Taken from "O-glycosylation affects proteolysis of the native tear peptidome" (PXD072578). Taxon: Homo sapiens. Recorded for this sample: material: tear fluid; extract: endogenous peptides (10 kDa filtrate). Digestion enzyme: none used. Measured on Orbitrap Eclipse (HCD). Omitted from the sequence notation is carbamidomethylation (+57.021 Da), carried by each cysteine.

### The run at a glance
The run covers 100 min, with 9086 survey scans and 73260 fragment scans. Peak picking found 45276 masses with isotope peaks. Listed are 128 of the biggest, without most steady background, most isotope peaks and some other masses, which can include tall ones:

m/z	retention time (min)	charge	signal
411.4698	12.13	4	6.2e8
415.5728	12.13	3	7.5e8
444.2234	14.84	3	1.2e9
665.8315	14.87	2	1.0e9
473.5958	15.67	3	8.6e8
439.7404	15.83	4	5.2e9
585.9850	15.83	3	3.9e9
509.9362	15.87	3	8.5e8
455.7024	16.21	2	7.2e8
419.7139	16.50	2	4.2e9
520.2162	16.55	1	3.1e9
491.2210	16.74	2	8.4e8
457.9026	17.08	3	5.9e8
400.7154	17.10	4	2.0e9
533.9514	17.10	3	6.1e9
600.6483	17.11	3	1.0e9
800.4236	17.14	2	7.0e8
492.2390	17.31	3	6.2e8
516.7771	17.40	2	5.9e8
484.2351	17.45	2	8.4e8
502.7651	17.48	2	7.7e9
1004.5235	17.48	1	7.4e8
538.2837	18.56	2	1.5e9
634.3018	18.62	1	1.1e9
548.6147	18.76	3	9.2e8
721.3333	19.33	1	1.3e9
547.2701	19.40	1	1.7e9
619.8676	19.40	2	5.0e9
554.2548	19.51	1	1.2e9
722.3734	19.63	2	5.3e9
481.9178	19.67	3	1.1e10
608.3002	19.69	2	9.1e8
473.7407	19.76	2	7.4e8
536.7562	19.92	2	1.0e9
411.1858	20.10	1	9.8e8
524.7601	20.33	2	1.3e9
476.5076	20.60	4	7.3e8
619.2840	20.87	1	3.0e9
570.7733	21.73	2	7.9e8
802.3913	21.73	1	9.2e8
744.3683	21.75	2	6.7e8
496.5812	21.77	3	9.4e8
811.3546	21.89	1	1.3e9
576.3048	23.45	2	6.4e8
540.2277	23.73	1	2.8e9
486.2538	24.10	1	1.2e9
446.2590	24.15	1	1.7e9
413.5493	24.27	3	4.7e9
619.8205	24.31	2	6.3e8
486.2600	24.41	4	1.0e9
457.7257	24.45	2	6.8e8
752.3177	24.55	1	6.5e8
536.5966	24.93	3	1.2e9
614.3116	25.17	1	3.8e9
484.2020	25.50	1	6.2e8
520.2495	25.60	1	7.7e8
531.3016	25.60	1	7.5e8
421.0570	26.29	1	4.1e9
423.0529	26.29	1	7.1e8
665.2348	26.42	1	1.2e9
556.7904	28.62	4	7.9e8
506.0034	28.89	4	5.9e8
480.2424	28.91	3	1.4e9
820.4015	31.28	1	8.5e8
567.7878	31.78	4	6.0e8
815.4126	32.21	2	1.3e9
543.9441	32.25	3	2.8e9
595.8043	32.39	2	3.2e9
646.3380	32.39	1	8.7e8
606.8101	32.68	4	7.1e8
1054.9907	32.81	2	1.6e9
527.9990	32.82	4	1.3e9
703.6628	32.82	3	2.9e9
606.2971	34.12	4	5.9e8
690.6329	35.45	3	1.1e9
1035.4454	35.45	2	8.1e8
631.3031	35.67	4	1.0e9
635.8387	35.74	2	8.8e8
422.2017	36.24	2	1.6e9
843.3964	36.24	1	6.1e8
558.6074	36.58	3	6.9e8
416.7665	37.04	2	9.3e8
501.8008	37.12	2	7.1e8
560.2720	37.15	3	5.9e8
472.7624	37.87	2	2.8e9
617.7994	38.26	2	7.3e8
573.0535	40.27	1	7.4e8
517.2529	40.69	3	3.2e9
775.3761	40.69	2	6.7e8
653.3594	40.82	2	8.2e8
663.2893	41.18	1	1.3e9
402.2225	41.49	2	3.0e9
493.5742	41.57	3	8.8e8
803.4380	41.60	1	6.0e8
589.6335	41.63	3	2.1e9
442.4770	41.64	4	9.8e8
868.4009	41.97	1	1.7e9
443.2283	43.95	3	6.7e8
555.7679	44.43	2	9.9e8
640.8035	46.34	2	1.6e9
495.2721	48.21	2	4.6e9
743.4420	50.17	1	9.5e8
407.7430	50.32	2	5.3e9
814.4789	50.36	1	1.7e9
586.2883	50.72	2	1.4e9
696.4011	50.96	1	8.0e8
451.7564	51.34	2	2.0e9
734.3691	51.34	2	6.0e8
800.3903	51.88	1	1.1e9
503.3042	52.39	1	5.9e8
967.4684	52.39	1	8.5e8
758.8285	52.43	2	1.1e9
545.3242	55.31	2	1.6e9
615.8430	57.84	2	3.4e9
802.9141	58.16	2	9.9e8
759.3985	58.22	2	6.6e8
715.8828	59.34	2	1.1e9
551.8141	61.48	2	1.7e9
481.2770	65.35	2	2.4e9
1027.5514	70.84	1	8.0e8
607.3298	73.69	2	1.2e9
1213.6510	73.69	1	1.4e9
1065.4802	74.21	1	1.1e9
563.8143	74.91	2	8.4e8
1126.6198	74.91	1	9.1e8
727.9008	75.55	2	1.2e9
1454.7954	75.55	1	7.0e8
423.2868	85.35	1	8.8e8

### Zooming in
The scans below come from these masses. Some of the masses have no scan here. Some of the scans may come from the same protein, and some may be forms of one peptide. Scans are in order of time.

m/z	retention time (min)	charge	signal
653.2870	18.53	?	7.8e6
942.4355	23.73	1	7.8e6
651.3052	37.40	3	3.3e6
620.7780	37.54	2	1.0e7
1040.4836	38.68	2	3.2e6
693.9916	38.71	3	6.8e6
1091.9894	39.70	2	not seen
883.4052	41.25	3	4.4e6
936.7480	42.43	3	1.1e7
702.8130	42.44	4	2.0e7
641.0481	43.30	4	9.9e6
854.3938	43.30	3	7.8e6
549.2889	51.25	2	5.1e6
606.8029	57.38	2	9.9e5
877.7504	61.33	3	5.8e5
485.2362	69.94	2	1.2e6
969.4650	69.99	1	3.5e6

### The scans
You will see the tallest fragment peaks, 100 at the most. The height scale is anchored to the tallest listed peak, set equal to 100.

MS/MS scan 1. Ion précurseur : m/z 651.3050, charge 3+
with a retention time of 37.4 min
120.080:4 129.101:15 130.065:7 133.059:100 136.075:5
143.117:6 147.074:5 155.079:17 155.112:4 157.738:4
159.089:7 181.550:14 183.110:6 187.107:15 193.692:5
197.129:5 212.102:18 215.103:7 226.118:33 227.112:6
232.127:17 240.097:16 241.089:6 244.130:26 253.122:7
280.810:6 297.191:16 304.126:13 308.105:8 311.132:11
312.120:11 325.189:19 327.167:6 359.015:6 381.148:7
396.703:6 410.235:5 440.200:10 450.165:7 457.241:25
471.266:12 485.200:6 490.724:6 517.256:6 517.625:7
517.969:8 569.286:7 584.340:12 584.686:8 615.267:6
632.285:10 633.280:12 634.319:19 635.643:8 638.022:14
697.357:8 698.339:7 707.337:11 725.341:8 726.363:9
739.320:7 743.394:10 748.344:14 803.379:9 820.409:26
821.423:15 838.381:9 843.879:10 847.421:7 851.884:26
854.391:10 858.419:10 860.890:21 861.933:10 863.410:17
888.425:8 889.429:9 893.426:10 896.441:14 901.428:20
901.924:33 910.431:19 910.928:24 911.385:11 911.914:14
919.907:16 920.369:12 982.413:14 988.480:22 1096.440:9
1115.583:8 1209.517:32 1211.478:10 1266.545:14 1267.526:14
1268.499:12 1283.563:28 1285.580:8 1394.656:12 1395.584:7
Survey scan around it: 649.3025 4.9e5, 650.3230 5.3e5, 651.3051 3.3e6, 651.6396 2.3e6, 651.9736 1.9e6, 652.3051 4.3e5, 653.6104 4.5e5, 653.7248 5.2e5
Hits:
  INSRYWCNDGKTPGAVN (99%)
Protein: Lysozyme C (LYZ, P61626)
Ion assignments: 133.059 y1, 136.075 immonium Y, 159.089 immonium W, 215.103 y2-NH3, 226.118 int PGA, 232.127 y2, 327.167 int TPGA, 457.241 y5, 471.266 b4, 490.724 b7²⁺, 634.319 b5, 743.394 y8, 748.344 b12²⁺, 803.379 b6-NH3, 820.409 b6, 851.884 b15-H2O²⁺, 854.391 y15-NH3²⁺, 858.419 y9, 860.890 b15²⁺, 901.428 b16-H2O²⁺, 901.924 b16-NH3²⁺, 910.431 b16²⁺, 910.928 y16-H2O²⁺, 911.385 y16-NH3²⁺, 919.907 y16²⁺, 1209.517 b9, 1266.545 b10

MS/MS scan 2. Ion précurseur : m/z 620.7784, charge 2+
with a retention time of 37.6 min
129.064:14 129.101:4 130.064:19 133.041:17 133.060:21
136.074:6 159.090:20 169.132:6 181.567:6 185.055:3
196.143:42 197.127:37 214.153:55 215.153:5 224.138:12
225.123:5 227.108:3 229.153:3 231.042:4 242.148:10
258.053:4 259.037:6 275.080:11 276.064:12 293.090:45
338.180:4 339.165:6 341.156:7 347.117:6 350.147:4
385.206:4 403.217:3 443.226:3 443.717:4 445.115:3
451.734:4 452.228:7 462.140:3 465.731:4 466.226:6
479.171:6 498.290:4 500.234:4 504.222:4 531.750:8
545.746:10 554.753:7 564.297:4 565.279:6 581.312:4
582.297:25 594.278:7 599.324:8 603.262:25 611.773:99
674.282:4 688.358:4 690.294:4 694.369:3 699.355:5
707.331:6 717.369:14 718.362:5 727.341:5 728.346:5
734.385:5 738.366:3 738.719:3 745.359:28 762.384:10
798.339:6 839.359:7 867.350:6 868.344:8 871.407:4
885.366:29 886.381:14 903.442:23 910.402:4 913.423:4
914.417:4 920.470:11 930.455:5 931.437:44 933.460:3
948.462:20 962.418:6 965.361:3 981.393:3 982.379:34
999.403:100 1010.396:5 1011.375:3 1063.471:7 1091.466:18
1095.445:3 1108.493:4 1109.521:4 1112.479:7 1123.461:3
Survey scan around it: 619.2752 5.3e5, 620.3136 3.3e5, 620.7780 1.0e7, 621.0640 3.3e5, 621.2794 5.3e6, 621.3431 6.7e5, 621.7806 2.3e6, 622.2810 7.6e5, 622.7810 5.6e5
Hits:
  QINSRYWCN (99%)
Protein: Lysozyme C (LYZ, P61626)
Ion assignments: 133.041 immonium C(cam), 133.060 y1, 136.074 immonium Y, 159.090 immonium W, 214.153 a2, 224.138 b2-H2O, 225.123 b2-NH3, 242.148 b2, 275.080 y2-H2O, 276.064 y2-NH3, 293.090 y2, 338.180 b3-H2O, 339.165 b3-NH3, 347.117 int WC, 350.147 int YW, 443.226 b4, 462.140 y3-NH3, 465.731 b7-H2O²⁺, 466.226 b7-NH3²⁺, 479.171 y3, 545.746 b8-H2O²⁺, 554.753 b8²⁺, 581.312 b5-H2O, 582.297 b5-NH3, 599.324 b5, 611.773 p-H2O²⁺, 745.359 b6-NH3, 762.384 b6, 798.339 y5, 867.350 y6-H2O, 868.344 y6-NH3, 885.366 y6, 920.470 a7, 930.455 b7-H2O, 931.437 b7-NH3, 948.462 b7, 981.393 y7-H2O, 982.379 y7-NH3, 999.403 y7, 1091.466 b8-NH3, 1108.493 b8, 1112.479 y8

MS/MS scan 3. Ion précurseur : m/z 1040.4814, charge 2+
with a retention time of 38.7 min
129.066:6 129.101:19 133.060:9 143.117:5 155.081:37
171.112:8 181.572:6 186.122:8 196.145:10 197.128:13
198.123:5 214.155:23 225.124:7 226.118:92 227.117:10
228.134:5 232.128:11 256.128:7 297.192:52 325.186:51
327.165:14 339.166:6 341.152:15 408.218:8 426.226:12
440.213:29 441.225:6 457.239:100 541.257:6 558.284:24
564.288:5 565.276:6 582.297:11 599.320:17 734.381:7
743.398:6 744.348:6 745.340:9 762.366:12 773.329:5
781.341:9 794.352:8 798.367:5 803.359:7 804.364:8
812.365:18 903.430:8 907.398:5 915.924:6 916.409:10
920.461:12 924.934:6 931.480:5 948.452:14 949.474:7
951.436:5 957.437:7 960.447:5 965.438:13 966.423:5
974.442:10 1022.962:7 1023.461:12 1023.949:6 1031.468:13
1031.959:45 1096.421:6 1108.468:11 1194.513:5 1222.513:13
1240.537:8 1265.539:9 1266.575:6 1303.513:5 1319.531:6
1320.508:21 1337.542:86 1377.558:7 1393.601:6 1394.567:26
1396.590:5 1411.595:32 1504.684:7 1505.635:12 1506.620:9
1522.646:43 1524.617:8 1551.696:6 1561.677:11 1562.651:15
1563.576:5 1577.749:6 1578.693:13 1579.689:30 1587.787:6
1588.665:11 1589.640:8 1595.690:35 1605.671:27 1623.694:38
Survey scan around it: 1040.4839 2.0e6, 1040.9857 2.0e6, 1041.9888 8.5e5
Relative to scan 1, the neutral mass is about 128.06 Da heavier. Shared peaks include scan 1's y1, y2, y5 and y8. Shifted by that mass, divided by the ion's charge: scan 1's b4 to 599.320 (b5 here), b6 to 948.452 (b7 here), b12²⁺ to 812.365 (b13²⁺ here), b15²⁺ to 924.934 (b16²⁺ here), b16²⁺ to 974.442 (b17²⁺ here).
Hits:
  QINSRYWCNDGKTPGAVN (90%)
Protein: Lysozyme C (LYZ, P61626)
Ion assignments: 133.060 y1, 214.155 a2, 225.124 b2-NH3, 226.118 int PGA, 228.134 int GAV, 232.128 y2, 256.128 int TPG, 325.186 int PGAV, 327.165 int TPGA, 339.166 b3-NH3, 440.213 y5-NH3, 457.239 y5, 541.257 y6-NH3, 558.284 y6, 582.297 b5-NH3, 599.320 b5, 743.398 y8, 803.359 b13-H2O²⁺, 812.365 b13²⁺, 915.924 b16-H2O²⁺, 916.409 b16-NH3²⁺, 920.461 a7, 924.934 b16²⁺, 948.452 b7, 965.438 b17-H2O²⁺, 974.442 b17²⁺, 1031.468 p-H2O²⁺, 1031.959 p-NH3²⁺, 1319.531 b10-H2O, 1337.542 b10, 1377.558 b11-NH3, 1394.567 b11, 1504.684 b12-H2O, 1505.635 b12-NH3

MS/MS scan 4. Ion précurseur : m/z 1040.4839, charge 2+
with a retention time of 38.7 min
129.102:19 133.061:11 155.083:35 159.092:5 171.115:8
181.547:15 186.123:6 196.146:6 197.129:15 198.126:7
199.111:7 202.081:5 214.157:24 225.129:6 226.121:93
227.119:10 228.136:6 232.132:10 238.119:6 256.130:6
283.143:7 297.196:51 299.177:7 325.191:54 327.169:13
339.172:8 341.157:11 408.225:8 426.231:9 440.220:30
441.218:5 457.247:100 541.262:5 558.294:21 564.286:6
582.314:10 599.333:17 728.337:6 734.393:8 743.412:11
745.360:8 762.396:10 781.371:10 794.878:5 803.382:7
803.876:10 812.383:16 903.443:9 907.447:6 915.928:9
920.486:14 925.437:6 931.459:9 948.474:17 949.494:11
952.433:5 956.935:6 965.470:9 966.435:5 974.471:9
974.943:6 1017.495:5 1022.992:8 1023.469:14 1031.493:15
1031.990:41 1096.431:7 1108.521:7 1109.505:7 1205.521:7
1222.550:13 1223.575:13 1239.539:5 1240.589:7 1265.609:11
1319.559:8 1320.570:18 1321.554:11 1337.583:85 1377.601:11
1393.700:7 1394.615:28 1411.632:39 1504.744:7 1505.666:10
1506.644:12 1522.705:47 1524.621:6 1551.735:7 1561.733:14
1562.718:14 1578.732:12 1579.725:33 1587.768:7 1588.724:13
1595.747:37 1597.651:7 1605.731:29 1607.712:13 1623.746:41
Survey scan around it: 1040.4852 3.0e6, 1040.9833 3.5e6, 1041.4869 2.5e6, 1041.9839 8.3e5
The same precursor as scan 3 and at about the same time. Shared peaks include that scan's b5, b13²⁺, y1, y2, y5, y6 and y8.
Hits:
  QINSRYWCNDGKTPGAVN (99%)
Protein: Lysozyme C (LYZ, P61626)
Ion assignments: 133.061 y1, 155.083 int PG, 159.092 immonium W, 171.115 int AV, 199.111 int TP, 214.157 a2, 225.129 b2-NH3, 226.121 int PGA, 228.136 int IN, 232.132 y2, 238.119 int TPG-H2O, 256.130 int TPG, 325.191 int PGAV, 327.169 int TPGA, 339.172 b3-NH3, 440.220 y5-NH3, 457.247 y5, 541.262 y6-NH3, 558.294 y6, 582.314 b5-NH3, 599.333 b5, 743.412 y8, 745.360 b6-NH3, 762.396 b6, 803.382 b13-H2O²⁺, 803.876 b13-NH3²⁺, 812.383 b13²⁺, 915.928 b16-H2O²⁺, 920.486 a7, 931.459 b7-NH3, 948.474 b7, 965.470 b17-H2O²⁺, 974.471 b17²⁺, 1031.493 p-H2O²⁺, 1031.990 p-NH3²⁺, 1108.521 b8, 1205.521 b9-NH3, 1222.550 b9, 1319.559 b10-H2O, 1320.570 b10-NH3, 1337.583 b10, 1377.601 b11-NH3, 1394.615 b11, 1505.666 b12-NH3, 1522.705 b12, 1595.747 a13, 1605.731 b13-H2O, 1623.746 b13

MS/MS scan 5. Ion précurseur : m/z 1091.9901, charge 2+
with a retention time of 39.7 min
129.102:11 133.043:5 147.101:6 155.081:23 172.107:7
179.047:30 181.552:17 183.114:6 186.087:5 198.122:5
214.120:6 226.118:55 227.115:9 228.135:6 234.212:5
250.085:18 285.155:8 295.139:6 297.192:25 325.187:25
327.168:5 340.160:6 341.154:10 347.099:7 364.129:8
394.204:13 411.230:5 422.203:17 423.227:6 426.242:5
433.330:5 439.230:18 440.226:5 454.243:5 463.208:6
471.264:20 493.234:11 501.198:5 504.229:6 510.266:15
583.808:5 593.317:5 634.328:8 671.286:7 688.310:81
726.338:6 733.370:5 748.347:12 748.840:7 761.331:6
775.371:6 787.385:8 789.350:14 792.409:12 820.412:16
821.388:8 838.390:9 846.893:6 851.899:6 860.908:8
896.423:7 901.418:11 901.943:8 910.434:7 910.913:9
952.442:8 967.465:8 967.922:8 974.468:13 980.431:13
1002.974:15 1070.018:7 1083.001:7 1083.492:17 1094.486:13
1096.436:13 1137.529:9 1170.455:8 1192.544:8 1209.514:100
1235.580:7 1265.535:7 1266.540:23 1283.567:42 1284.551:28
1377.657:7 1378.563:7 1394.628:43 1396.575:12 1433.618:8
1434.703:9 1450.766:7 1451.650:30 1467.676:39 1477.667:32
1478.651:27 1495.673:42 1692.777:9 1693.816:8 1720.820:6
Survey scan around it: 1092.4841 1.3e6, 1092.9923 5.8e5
Compared with scan 1, this peptide measures about 231.07 Da heavier. Recurring here: scan 1's b4, b5, b6, b9, b10, b12²⁺, b15²⁺ and b16²⁺. Shifted by that mass: scan 1's y1 to 364.129 (y3 here), y5 to 688.310 (y7 here), y8 to 974.468 (y10 here).
Hits:
  INSRYWCNDGKTPGAVNAC (99%)
Protein: Lysozyme C (LYZ, P61626)
Ion assignments: 133.043 immonium C(cam), 155.081 int PG, 179.047 y1, 186.087 int NA, 214.120 int VN, 226.118 int PGA, 228.135 b2, 250.085 y2, 285.155 int AVN, 325.187 int PGAV, 327.168 int TPGA, 347.099 y3-NH3, 364.129 y3, 439.230 int PGAVN, 454.243 b4-NH3, 471.264 b4, 510.266 int PGAVNA, 634.328 b5, 671.286 y7-NH3, 688.310 y7, 748.347 b12²⁺, 789.350 y8, 820.412 b6, 851.899 b15-H2O²⁺, 860.908 b15²⁺, 901.418 b16-H2O²⁺, 910.434 b16²⁺, 952.442 a7, 967.465 b17²⁺, 974.468 y10, 980.431 b7, 1002.974 b18²⁺, 1083.001 p-H2O²⁺, 1083.492 p-NH3²⁺, 1094.486 b8, 1209.514 b9, 1266.540 b10, 1394.628 b11, 1467.676 a12, 1477.667 b12-H2O, 1478.651 b12-NH3, 1495.673 b12, 1720.820 b15

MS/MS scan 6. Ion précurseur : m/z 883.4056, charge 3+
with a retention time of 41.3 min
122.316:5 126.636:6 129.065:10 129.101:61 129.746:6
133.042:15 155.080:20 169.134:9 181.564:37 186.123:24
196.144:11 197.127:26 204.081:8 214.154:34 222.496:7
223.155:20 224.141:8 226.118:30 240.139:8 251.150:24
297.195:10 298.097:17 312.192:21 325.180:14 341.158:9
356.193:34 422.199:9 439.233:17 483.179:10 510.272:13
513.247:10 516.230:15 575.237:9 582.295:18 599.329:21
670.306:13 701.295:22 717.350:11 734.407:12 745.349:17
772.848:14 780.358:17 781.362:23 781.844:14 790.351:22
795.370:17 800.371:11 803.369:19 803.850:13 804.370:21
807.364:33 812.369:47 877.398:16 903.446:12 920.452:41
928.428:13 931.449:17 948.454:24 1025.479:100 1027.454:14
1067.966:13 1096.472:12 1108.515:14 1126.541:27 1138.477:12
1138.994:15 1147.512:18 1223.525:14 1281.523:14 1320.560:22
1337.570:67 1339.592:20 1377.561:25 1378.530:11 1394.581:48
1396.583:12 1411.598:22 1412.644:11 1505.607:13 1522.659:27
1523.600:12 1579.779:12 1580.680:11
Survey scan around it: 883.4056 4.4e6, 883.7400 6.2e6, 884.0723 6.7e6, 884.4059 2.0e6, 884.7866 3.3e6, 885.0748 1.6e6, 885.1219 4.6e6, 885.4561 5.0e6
Against scan 4, this peptide measures about 568.24 Da heavier. The peaks in common include scan 4's b5, b7, b8, b10 and b13²⁺. Shifted by that mass: scan 4's y1 to 701.295 (y6 here), y2 to 800.371 (y7 here), y5 to 1025.479 (y10 here), y6 to 1126.541 (y11 here).
Hits:
  QINSRYWCNDGKTPGAVNACHLS (99%)
Protein: Lysozyme C (LYZ, P61626)
Ion assignments: 129.065 int GA, 133.042 immonium C(cam), 155.080 int PG, 186.123 int GK, 214.154 a2, 223.155 int HL-CO, 224.141 b2-H2O, 226.118 int PGA, 251.150 int HL, 298.097 int CH, 356.193 b3, 483.179 int NACH, 513.247 y10²⁺, 516.230 y4, 582.295 b5-NH3, 599.329 b5, 701.295 y6, 745.349 b6-NH3, 800.371 y7, 803.369 b13-H2O²⁺, 803.850 b13-NH3²⁺, 812.369 b13²⁺, 877.398 p-H2O³⁺, 928.428 y9, 931.449 b7-NH3, 948.454 b7, 1025.479 y10, 1108.515 b8, 1126.541 y11, 1320.560 b10-NH3, 1337.570 b10, 1377.561 b11-NH3, 1394.581 b11, 1522.659 b12

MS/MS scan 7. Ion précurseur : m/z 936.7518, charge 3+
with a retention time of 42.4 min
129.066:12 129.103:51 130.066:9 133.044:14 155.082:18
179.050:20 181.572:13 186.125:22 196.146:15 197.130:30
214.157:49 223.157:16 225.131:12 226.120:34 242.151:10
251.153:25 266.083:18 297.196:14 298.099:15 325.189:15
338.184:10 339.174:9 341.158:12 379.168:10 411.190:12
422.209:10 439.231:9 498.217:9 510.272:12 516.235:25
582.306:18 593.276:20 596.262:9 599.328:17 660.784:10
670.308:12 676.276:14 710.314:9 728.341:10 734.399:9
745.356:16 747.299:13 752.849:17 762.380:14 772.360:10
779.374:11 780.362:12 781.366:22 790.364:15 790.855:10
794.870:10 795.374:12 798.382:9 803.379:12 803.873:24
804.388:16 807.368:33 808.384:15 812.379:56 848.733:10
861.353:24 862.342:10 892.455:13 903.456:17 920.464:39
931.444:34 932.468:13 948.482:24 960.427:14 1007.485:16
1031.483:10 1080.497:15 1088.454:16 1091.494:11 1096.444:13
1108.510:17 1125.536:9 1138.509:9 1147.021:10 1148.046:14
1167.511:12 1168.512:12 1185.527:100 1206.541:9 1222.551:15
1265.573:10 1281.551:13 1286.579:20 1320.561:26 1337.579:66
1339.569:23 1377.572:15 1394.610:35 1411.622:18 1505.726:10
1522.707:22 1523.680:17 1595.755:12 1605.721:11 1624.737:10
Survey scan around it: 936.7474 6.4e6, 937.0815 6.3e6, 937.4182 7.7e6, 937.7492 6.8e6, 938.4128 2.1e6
Compared with scan 6, this peptide measures about 160.04 Da heavier. Shared peaks include that scan's b5, b8, b10, b11 and b13²⁺. Moved by the same mass, divided by the ion's charge: that scan's y6 to 861.353 (y7 here), y7 to 960.427 (y8 here), y9 to 1088.454 (y10 here), y10 to 1185.527 (y11 here), y10²⁺ to 593.276 (y11²⁺ here).
Hits:
  QINSRYWCNDGKTPGAVNACHLSC (99%)
Protein: Lysozyme C (LYZ, P61626)
Ion assignments: 129.066 int GA, 133.044 immonium C(cam), 155.082 int PG, 179.050 y1, 186.125 int GK, 214.157 a2, 223.157 int HL-CO, 226.120 int PGA, 242.151 b2, 251.153 int HL, 266.083 y2, 298.099 int CH, 325.189 int PGAV, 338.184 b3-H2O, 339.174 b3-NH3, 379.168 y3, 439.231 int PGAVN, 498.217 y4-H2O, 510.272 int PGAVNA, 516.235 y4, 582.306 b5-NH3, 593.276 y11²⁺, 599.328 b5, 660.784 b10-NH3²⁺, 734.399 a6, 745.356 b6-NH3, 747.299 y6, 752.849 b12-H2O²⁺, 762.380 b6, 803.379 b13-H2O²⁺, 803.873 b13-NH3²⁺, 812.379 b13²⁺, 861.353 y7, 931.444 b7-NH3, 948.482 b7, 960.427 y8, 1031.483 b18²⁺, 1088.454 y10, 1091.494 b8-NH3, 1096.444 y19-H2O²⁺, 1108.510 b8, 1138.509 b20-NH3²⁺, 1147.021 b20²⁺, 1167.511 y11-H2O, 1168.512 y11-NH3, 1185.527 y11, 1206.541 b21-H2O²⁺, 1222.551 b9, 1286.579 y12, 1320.561 b10-NH3, 1337.579 b10, 1377.572 b11-NH3, 1394.610 b11, 1522.707 b12, 1605.721 b13-H2O

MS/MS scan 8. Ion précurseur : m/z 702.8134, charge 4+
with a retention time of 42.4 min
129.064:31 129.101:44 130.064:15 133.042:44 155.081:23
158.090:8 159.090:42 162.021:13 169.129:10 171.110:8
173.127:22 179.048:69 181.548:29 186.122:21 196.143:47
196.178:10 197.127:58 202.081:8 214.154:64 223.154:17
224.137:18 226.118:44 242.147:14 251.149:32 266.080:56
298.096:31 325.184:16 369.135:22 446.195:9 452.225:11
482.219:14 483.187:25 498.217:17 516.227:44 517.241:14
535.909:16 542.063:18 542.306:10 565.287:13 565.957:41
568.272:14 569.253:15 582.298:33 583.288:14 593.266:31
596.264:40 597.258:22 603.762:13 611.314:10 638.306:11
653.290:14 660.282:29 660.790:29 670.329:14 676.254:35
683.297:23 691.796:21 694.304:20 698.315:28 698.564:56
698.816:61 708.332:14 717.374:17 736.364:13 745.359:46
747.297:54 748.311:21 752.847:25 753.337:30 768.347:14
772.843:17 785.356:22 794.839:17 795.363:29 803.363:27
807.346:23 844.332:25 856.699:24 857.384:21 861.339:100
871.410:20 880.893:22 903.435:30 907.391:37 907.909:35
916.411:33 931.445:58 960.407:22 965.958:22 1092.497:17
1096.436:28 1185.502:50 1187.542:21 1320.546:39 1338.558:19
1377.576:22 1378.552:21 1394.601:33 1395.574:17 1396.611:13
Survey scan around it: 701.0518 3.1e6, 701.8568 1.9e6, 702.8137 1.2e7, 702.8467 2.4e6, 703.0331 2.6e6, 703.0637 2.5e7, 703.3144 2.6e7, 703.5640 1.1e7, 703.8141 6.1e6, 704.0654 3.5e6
The same neutral mass as scan 7, in a different charge state and at about the same time. Shared peaks include scan 7's y1, y2, y4, y6, y7, y8, y11 and y11²⁺.
Hits:
  QINSRYWCNDGKTPGAVNACHLSC (90%)
Protein: Lysozyme C (LYZ, P61626)
Ion assignments: 133.042 immonium C(cam), 155.081 int PG, 159.090 immonium W, 179.048 y1, 214.154 a2, 224.137 b2-H2O, 226.118 int PGA, 242.147 b2, 266.080 y2, 298.096 int CH, 369.135 int ACH, 482.219 int ACHL, 498.217 y4-H2O, 516.227 y4, 582.298 b5-NH3, 593.266 y11²⁺, 660.282 b10-H2O²⁺, 676.254 y5, 698.315 p-H2O⁴⁺, 698.564 p-NH3⁴⁺, 698.816 y13-H2O²⁺, 745.359 b6-NH3, 747.297 y6, 752.847 b12-H2O²⁺, 753.337 b12-NH3²⁺, 785.356 y15-NH3²⁺, 803.363 b13-H2O²⁺, 861.339 y7, 880.893 b15-NH3²⁺, 916.411 b16-NH3²⁺, 931.445 b7-NH3, 960.407 y8, 965.958 b17-NH3²⁺, 1185.502 y11, 1320.546 b10-NH3, 1377.576 b11-NH3, 1394.601 b11

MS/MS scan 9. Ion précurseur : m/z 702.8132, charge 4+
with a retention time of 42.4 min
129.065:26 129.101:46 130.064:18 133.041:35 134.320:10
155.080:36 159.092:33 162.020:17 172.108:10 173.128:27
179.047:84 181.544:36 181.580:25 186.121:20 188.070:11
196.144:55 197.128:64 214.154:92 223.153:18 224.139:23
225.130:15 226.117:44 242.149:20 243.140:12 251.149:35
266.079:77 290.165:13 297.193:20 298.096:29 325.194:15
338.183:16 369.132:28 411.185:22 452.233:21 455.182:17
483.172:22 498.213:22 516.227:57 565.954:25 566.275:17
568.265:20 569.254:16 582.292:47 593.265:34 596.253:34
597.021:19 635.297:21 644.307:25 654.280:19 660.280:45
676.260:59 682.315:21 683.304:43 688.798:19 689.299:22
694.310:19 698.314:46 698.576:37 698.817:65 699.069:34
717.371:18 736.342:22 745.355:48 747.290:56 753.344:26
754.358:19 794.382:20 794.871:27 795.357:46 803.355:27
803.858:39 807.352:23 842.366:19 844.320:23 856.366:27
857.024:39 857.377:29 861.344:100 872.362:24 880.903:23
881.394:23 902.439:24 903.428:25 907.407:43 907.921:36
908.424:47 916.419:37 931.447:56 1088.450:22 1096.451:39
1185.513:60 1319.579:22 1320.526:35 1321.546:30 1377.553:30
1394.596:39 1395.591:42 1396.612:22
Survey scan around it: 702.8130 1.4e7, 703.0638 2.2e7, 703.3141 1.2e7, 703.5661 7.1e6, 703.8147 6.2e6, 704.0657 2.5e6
Same precursor as scan 8 and at about the same time. The peaks in common include scan 8's y1, y2, y4, y5, y6, y7, y11 and y11²⁺.
Hits:
  QINSRYWCNDGKTPGAVNACHLSC (90%)
Protein: Lysozyme C (LYZ, P61626)
Ion assignments: 129.065 int GA, 133.041 immonium C(cam), 155.080 int PG, 159.092 immonium W, 179.047 y1, 214.154 a2, 223.153 int HL-CO, 224.139 b2-H2O, 226.117 int PGA, 242.149 b2, 251.149 int HL, 266.079 y2, 298.096 int CH, 338.183 b3-H2O, 369.132 int ACH, 498.213 y4-H2O, 516.227 y4, 582.292 b5-NH3, 593.265 y11²⁺, 660.280 b10-H2O²⁺, 676.260 y5, 688.798 b11-H2O²⁺, 689.299 b11-NH3²⁺, 698.314 p-H2O⁴⁺, 698.817 y13-H2O²⁺, 736.342 y14²⁺, 745.355 b6-NH3, 747.290 y6, 753.344 b12-NH3²⁺, 803.355 b13-H2O²⁺, 803.858 b13-NH3²⁺, 842.366 y16-NH3²⁺, 844.320 y7-NH3, 856.366 y22³⁺, 861.344 y7, 880.903 b15-NH3²⁺, 916.419 b16-NH3²⁺, 931.447 b7-NH3, 1088.450 y10, 1096.451 y19-H2O²⁺, 1185.513 y11, 1319.579 b10-H2O, 1320.526 b10-NH3, 1377.553 b11-NH3, 1394.596 b11, 1395.591 b11 13C

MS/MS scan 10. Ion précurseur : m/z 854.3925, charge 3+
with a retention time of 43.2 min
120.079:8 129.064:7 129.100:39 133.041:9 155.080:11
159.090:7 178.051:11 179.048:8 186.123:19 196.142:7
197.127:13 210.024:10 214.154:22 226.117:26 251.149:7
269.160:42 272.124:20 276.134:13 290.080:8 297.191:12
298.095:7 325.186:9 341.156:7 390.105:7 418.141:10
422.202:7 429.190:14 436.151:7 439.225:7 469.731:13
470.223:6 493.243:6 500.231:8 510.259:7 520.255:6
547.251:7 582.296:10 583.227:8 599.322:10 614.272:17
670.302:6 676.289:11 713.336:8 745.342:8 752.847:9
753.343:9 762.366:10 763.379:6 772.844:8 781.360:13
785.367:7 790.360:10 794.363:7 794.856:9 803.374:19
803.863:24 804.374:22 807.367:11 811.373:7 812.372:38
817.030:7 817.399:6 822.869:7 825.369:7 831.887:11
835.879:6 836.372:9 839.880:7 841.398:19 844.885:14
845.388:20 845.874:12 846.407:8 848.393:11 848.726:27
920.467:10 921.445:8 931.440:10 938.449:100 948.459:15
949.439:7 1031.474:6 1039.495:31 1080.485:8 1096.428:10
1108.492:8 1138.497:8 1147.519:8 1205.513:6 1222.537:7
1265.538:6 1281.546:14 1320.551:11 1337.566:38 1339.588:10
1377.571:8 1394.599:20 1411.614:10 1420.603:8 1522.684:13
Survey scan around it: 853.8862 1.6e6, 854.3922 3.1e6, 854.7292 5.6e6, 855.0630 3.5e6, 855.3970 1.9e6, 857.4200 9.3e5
Compared with scan 6, the neutral mass is about 87.04 Da lighter. Shared peaks include scan 6's b5, b7, b8, b10, b11, b12 and b13²⁺. Shifted by that mass, divided by the ion's charge: scan 6's y4 to 429.190 (y3 here), y7 to 713.336 (y6 here), y9 to 841.398 (y8 here), y10 to 938.449 (y9 here), y10²⁺ to 469.731 (y9²⁺ here).
Hits:
  QINSRYWCNDGKTPGAVNACHL (99%)
Protein: Lysozyme C (LYZ, P61626)
Ion assignments: 129.064 int GA, 133.041 immonium C(cam), 155.080 int PG, 159.090 immonium W, 186.123 int GK, 214.154 a2, 226.117 int PGA, 251.149 y2-H2O, 269.160 y2, 298.095 int CH, 325.186 int PGAV, 390.105 int CND, 429.190 y3, 469.731 y9²⁺, 500.231 y4, 520.255 y10²⁺, 582.296 b5-NH3, 599.322 b5, 614.272 y5, 713.336 y6, 752.847 b12-H2O²⁺, 753.343 b12-NH3²⁺, 803.374 b13-H2O²⁺, 803.863 b13-NH3²⁺, 807.367 y15²⁺, 812.372 b13²⁺, 841.398 y8, 848.393 p-H2O³⁺, 848.726 p-NH3³⁺, 920.467 a7, 931.440 b7-NH3, 938.449 y9, 948.459 b7, 1031.474 b18²⁺, 1039.495 y10, 1108.492 b8, 1138.497 b20-NH3²⁺, 1205.513 b9-NH3, 1222.537 b9, 1320.551 b10-NH3, 1337.566 b10, 1377.571 b11-NH3, 1394.599 b11, 1522.684 b12

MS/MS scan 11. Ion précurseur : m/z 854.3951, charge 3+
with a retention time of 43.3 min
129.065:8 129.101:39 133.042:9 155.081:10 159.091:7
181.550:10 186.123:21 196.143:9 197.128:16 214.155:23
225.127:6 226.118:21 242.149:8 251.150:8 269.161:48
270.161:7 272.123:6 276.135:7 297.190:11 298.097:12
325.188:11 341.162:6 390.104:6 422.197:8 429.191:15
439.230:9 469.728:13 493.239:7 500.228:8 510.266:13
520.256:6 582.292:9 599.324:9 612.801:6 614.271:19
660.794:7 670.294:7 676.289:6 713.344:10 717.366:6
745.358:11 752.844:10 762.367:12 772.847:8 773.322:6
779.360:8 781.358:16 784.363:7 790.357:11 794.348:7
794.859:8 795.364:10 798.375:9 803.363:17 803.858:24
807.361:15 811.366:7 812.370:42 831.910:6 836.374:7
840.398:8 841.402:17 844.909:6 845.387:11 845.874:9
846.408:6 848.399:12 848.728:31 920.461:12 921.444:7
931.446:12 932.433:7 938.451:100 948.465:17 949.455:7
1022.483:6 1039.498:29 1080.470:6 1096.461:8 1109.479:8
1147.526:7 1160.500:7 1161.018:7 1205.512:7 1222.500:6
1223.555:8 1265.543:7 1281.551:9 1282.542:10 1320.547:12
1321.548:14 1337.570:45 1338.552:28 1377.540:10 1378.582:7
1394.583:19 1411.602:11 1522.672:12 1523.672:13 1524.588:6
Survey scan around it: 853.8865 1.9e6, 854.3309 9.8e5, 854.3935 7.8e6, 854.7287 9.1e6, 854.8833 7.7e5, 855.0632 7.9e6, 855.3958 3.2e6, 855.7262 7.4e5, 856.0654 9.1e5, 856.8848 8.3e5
The same precursor as scan 10 and at about the same time. Shared peaks include that scan's y5, y6, y8, y9, y9²⁺, y10, y10²⁺ and y15²⁺.
Hits:
  QINSRYWCNDGKTPGAVNACHL (99%)
Protein: Lysozyme C (LYZ, P61626)
Ion assignments: 129.065 int GA, 133.042 immonium C(cam), 155.081 int PG, 159.091 immonium W, 186.123 int GK, 214.155 a2, 225.127 b2-NH3, 226.118 int PGA, 242.149 b2, 251.150 y2-H2O, 269.161 y2, 298.097 int CH, 325.188 int PGAV, 429.191 y3, 439.230 int PGAVN, 469.728 y9²⁺, 500.228 y4, 510.266 int PGAVNA, 520.256 y10²⁺, 582.292 b5-NH3, 599.324 b5, 614.271 y5, 713.344 y6, 745.358 b6-NH3, 752.844 b12-H2O²⁺, 803.363 b13-H2O²⁺, 803.858 b13-NH3²⁺, 807.361 y15²⁺, 812.370 b13²⁺, 841.402 y8, 848.399 p-H2O³⁺, 848.728 p-NH3³⁺, 931.446 b7-NH3, 938.451 y9, 948.465 b7, 1022.483 y10-NH3, 1039.498 y10, 1205.512 b9-NH3, 1320.547 b10-NH3, 1321.548 b10-NH3 13C, 1337.570 b10, 1394.583 b11, 1522.672 b12, 1523.672 b12 13C

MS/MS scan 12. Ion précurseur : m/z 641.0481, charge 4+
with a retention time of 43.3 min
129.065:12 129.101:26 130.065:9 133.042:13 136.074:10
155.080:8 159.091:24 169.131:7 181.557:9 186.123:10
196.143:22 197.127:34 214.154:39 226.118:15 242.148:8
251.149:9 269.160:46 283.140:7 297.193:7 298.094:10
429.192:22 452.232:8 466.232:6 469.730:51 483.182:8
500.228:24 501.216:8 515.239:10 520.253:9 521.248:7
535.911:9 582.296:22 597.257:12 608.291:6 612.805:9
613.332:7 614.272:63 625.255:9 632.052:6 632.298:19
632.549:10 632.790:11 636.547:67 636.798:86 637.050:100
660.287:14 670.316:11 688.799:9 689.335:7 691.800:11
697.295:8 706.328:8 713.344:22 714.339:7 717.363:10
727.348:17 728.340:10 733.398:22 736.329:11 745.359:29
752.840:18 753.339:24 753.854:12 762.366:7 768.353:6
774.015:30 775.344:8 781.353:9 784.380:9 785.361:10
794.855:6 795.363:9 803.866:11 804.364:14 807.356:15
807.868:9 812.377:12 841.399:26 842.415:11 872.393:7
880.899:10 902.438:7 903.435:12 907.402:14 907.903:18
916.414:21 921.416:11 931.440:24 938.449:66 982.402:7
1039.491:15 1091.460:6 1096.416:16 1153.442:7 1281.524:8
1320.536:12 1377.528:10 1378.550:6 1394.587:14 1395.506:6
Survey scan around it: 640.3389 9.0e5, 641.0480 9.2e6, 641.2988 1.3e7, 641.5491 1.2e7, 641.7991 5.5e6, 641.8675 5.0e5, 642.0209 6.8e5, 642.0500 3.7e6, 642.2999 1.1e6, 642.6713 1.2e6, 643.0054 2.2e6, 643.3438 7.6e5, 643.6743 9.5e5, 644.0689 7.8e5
The same neutral mass as scan 11, in a different charge state and at about the same time. Recurring here: scan 11's y5, y6, y8, y9, y9²⁺, y10, y10²⁺ and y15²⁺.
Hits:
  QINSRYWCNDGKTPGAVNACHL (99%)
Protein: Lysozyme C (LYZ, P61626)
Ion assignments: 129.065 int GA, 133.042 immonium C(cam), 136.074 immonium Y, 155.080 int PG, 159.091 immonium W, 186.123 int GK, 214.154 a2, 226.118 int PGA, 242.148 b2, 251.149 y2-H2O, 269.160 y2, 298.094 int CH, 429.192 y3, 466.232 b7-NH3²⁺, 469.730 y9²⁺, 500.228 y4, 520.253 y10²⁺, 521.248 int NSRY, 582.296 b5-NH3, 612.805 y12²⁺, 614.272 y5, 636.547 p-H2O⁴⁺, 636.798 p-NH3⁴⁺, 637.050 p-NH3⁴⁺ 13C, 660.287 b10-H2O²⁺, 670.316 y13²⁺, 688.799 b11-H2O²⁺, 713.344 y6, 727.348 y14²⁺, 745.359 b6-NH3, 752.840 b12-H2O²⁺, 753.339 b12-NH3²⁺, 774.015 y20³⁺, 784.380 y7, 803.866 b13-NH3²⁺, 804.364 b13-NH3²⁺ 13C, 807.356 y15²⁺, 812.377 b13²⁺, 841.399 y8, 880.899 b15-NH3²⁺, 916.414 b16-NH3²⁺, 921.416 y9-NH3, 931.440 b7-NH3, 938.449 y9, 1039.491 y10, 1091.460 b8-NH3, 1320.536 b10-NH3, 1394.587 b11

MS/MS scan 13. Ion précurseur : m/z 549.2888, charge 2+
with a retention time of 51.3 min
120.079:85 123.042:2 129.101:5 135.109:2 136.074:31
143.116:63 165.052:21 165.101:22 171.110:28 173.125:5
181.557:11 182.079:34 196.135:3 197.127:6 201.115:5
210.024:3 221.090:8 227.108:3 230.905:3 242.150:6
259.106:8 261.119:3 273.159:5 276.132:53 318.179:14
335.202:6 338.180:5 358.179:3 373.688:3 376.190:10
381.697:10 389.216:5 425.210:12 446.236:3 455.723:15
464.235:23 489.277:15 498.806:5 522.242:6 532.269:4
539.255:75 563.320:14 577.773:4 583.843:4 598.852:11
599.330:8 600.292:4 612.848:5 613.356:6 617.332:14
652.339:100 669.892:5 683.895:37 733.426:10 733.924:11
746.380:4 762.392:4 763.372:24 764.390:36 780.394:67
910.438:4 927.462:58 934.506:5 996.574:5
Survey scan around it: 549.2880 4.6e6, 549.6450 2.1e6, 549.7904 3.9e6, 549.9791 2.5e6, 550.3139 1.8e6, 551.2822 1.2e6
Hits:
  GIFQINSRY (99%)
Protein: Lysozyme C (LYZ, P61626)
Ion assignments: 120.079 immonium F, 136.074 immonium Y, 143.116 a2, 171.110 b2, 182.079 y1, 242.150 int QI, 276.132 int FQ, 318.179 b3, 338.180 y2, 358.179 int NSR, 381.697 y6-H2O²⁺, 389.216 int IFQ, 425.210 y3, 446.236 b4, 455.723 y7-NH3²⁺, 464.235 y7²⁺, 539.255 y4, 652.339 y5, 762.392 y6-H2O, 763.372 y6-NH3, 780.394 y6, 910.438 y7-NH3, 927.462 y7

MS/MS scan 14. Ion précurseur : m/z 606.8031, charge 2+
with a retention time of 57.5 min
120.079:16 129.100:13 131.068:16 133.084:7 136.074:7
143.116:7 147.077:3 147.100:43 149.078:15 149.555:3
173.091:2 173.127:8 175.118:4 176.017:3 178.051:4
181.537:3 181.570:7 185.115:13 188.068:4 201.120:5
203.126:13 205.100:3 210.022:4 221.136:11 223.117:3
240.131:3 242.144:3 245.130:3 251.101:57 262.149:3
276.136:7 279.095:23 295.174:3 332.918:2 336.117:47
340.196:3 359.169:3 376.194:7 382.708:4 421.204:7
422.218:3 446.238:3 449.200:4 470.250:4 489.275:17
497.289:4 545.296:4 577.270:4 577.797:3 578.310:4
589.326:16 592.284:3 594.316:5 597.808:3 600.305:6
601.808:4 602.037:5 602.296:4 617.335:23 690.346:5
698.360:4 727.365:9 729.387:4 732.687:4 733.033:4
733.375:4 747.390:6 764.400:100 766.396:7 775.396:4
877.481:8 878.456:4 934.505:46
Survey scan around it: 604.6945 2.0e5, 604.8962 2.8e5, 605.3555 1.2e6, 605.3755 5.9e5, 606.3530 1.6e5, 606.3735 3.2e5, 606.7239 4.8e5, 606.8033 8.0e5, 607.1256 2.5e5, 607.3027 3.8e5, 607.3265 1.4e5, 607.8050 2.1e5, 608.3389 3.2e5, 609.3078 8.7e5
Hits:
  DYGIFQINSR (99%)
Protein: Lysozyme C (LYZ, P61626)
Ion assignments: 120.079 immonium F, 136.074 immonium Y, 175.118 y1, 251.101 a2, 262.149 y2, 279.095 b2, 336.117 b3, 359.169 y3-NH3, 376.194 y3, 382.708 y6²⁺, 421.204 a4, 446.238 int GIFQ, 449.200 b4, 489.275 y4, 600.305 y5-NH3, 617.335 y5, 764.400 y6, 877.481 y7, 934.505 y8

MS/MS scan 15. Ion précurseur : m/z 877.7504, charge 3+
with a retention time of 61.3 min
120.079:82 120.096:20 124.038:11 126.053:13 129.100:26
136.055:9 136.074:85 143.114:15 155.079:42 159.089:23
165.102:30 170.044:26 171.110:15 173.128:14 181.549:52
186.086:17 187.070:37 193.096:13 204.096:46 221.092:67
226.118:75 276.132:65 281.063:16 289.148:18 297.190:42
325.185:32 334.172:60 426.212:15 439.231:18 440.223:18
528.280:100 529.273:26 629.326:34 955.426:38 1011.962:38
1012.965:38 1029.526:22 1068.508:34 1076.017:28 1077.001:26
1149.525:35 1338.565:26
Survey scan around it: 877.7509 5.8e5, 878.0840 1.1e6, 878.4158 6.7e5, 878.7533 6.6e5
Hits:
  YGIFQINSRYWCNDGKTPGAVNA (90%)
Protein: Lysozyme C (LYZ, P61626)
Ion assignments: 120.079 immonium F, 136.074 immonium Y, 155.079 int PG, 159.089 immonium W, 171.110 int GI, 186.086 y2-H2O, 187.070 y2-NH3, 193.096 a2, 204.096 y2, 221.092 b2, 226.118 int PGA, 276.132 int FQ, 325.185 int PGAV, 334.172 b3, 528.280 y6, 629.326 y7, 955.426 y17²⁺, 1011.962 y18²⁺, 1076.017 y19²⁺, 1149.525 y20²⁺

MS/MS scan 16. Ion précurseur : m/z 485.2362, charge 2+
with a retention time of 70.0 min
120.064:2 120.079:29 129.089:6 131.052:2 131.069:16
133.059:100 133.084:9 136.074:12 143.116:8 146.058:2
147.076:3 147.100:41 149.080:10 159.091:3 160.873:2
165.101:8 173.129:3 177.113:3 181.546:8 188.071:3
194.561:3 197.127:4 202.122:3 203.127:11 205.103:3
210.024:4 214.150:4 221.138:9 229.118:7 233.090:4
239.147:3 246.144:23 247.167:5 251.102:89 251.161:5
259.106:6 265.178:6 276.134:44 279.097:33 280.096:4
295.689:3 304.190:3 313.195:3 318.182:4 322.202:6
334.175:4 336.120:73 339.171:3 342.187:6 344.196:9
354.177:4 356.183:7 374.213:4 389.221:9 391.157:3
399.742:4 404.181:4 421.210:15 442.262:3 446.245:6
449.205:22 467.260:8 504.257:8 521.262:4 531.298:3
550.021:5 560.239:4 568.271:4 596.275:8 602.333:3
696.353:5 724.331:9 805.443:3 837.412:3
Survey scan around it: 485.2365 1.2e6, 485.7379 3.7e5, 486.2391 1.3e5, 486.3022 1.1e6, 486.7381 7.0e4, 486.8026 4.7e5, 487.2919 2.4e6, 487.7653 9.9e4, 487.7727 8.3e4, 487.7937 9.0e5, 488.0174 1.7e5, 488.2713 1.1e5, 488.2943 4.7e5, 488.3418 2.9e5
Against scan 14, the neutral mass is about 243.13 Da lighter. The peaks in common include scan 14's b2, b3 and b4. Shifted by that mass: scan 14's y3 to 133.059 (y1 here), y4 to 246.144 (y2 here), y6 to 521.262 (y4 here).
Hits:
  DYGIFQIN (90%)
Protein: Lysozyme C (LYZ, P61626) (or a close relative)
Ion assignments: 120.079 immonium F, 133.059 y1, 136.074 immonium Y, 229.118 y2-NH3, 246.144 y2, 251.102 a2, 276.134 int FQ, 279.097 b2, 318.182 int GIF, 334.175 int YGI, 336.120 b3, 389.221 int IFQ, 421.210 a4, 449.205 b4, 521.262 y4, 596.275 b5, 724.331 b6, 837.412 b7

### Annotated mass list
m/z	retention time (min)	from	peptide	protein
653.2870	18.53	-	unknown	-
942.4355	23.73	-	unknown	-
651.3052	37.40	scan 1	INSRYWCNDGKTPGAVN	LYZ
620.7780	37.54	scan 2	QINSRYWCN	LYZ
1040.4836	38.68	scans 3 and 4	QINSRYWCNDGKTPGAVN	LYZ
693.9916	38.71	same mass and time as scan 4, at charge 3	QINSRYWCNDGKTPGAVN	LYZ
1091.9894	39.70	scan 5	INSRYWCNDGKTPGAVNAC	LYZ
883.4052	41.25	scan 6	QINSRYWCNDGKTPGAVNACHLS	LYZ
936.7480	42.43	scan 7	QINSRYWCNDGKTPGAVNACHLSC	LYZ
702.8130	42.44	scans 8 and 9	QINSRYWCNDGKTPGAVNACHLSC	LYZ
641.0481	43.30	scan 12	QINSRYWCNDGKTPGAVNACHL	LYZ
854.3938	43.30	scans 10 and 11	QINSRYWCNDGKTPGAVNACHL	LYZ
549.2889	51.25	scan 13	GIFQINSRY	LYZ
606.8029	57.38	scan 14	DYGIFQINSR	LYZ
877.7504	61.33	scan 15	YGIFQINSRYWCNDGKTPGAVNA	LYZ
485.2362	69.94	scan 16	DYGIFQIN	LYZ (or a close relative)
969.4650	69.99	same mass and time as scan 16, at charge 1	DYGIFQIN	LYZ (or a close relative)

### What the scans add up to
- Scans 1, 2, 3, 4, 5, 6, 7, 8, 9, 10, 11, 12, 13, 14, 15 and 16: 11 peptides of Lysozyme C (LYZ, P61626). These scans cover residues 71-99 of its 148 residues. 1 of the peptides could also come from a close relative.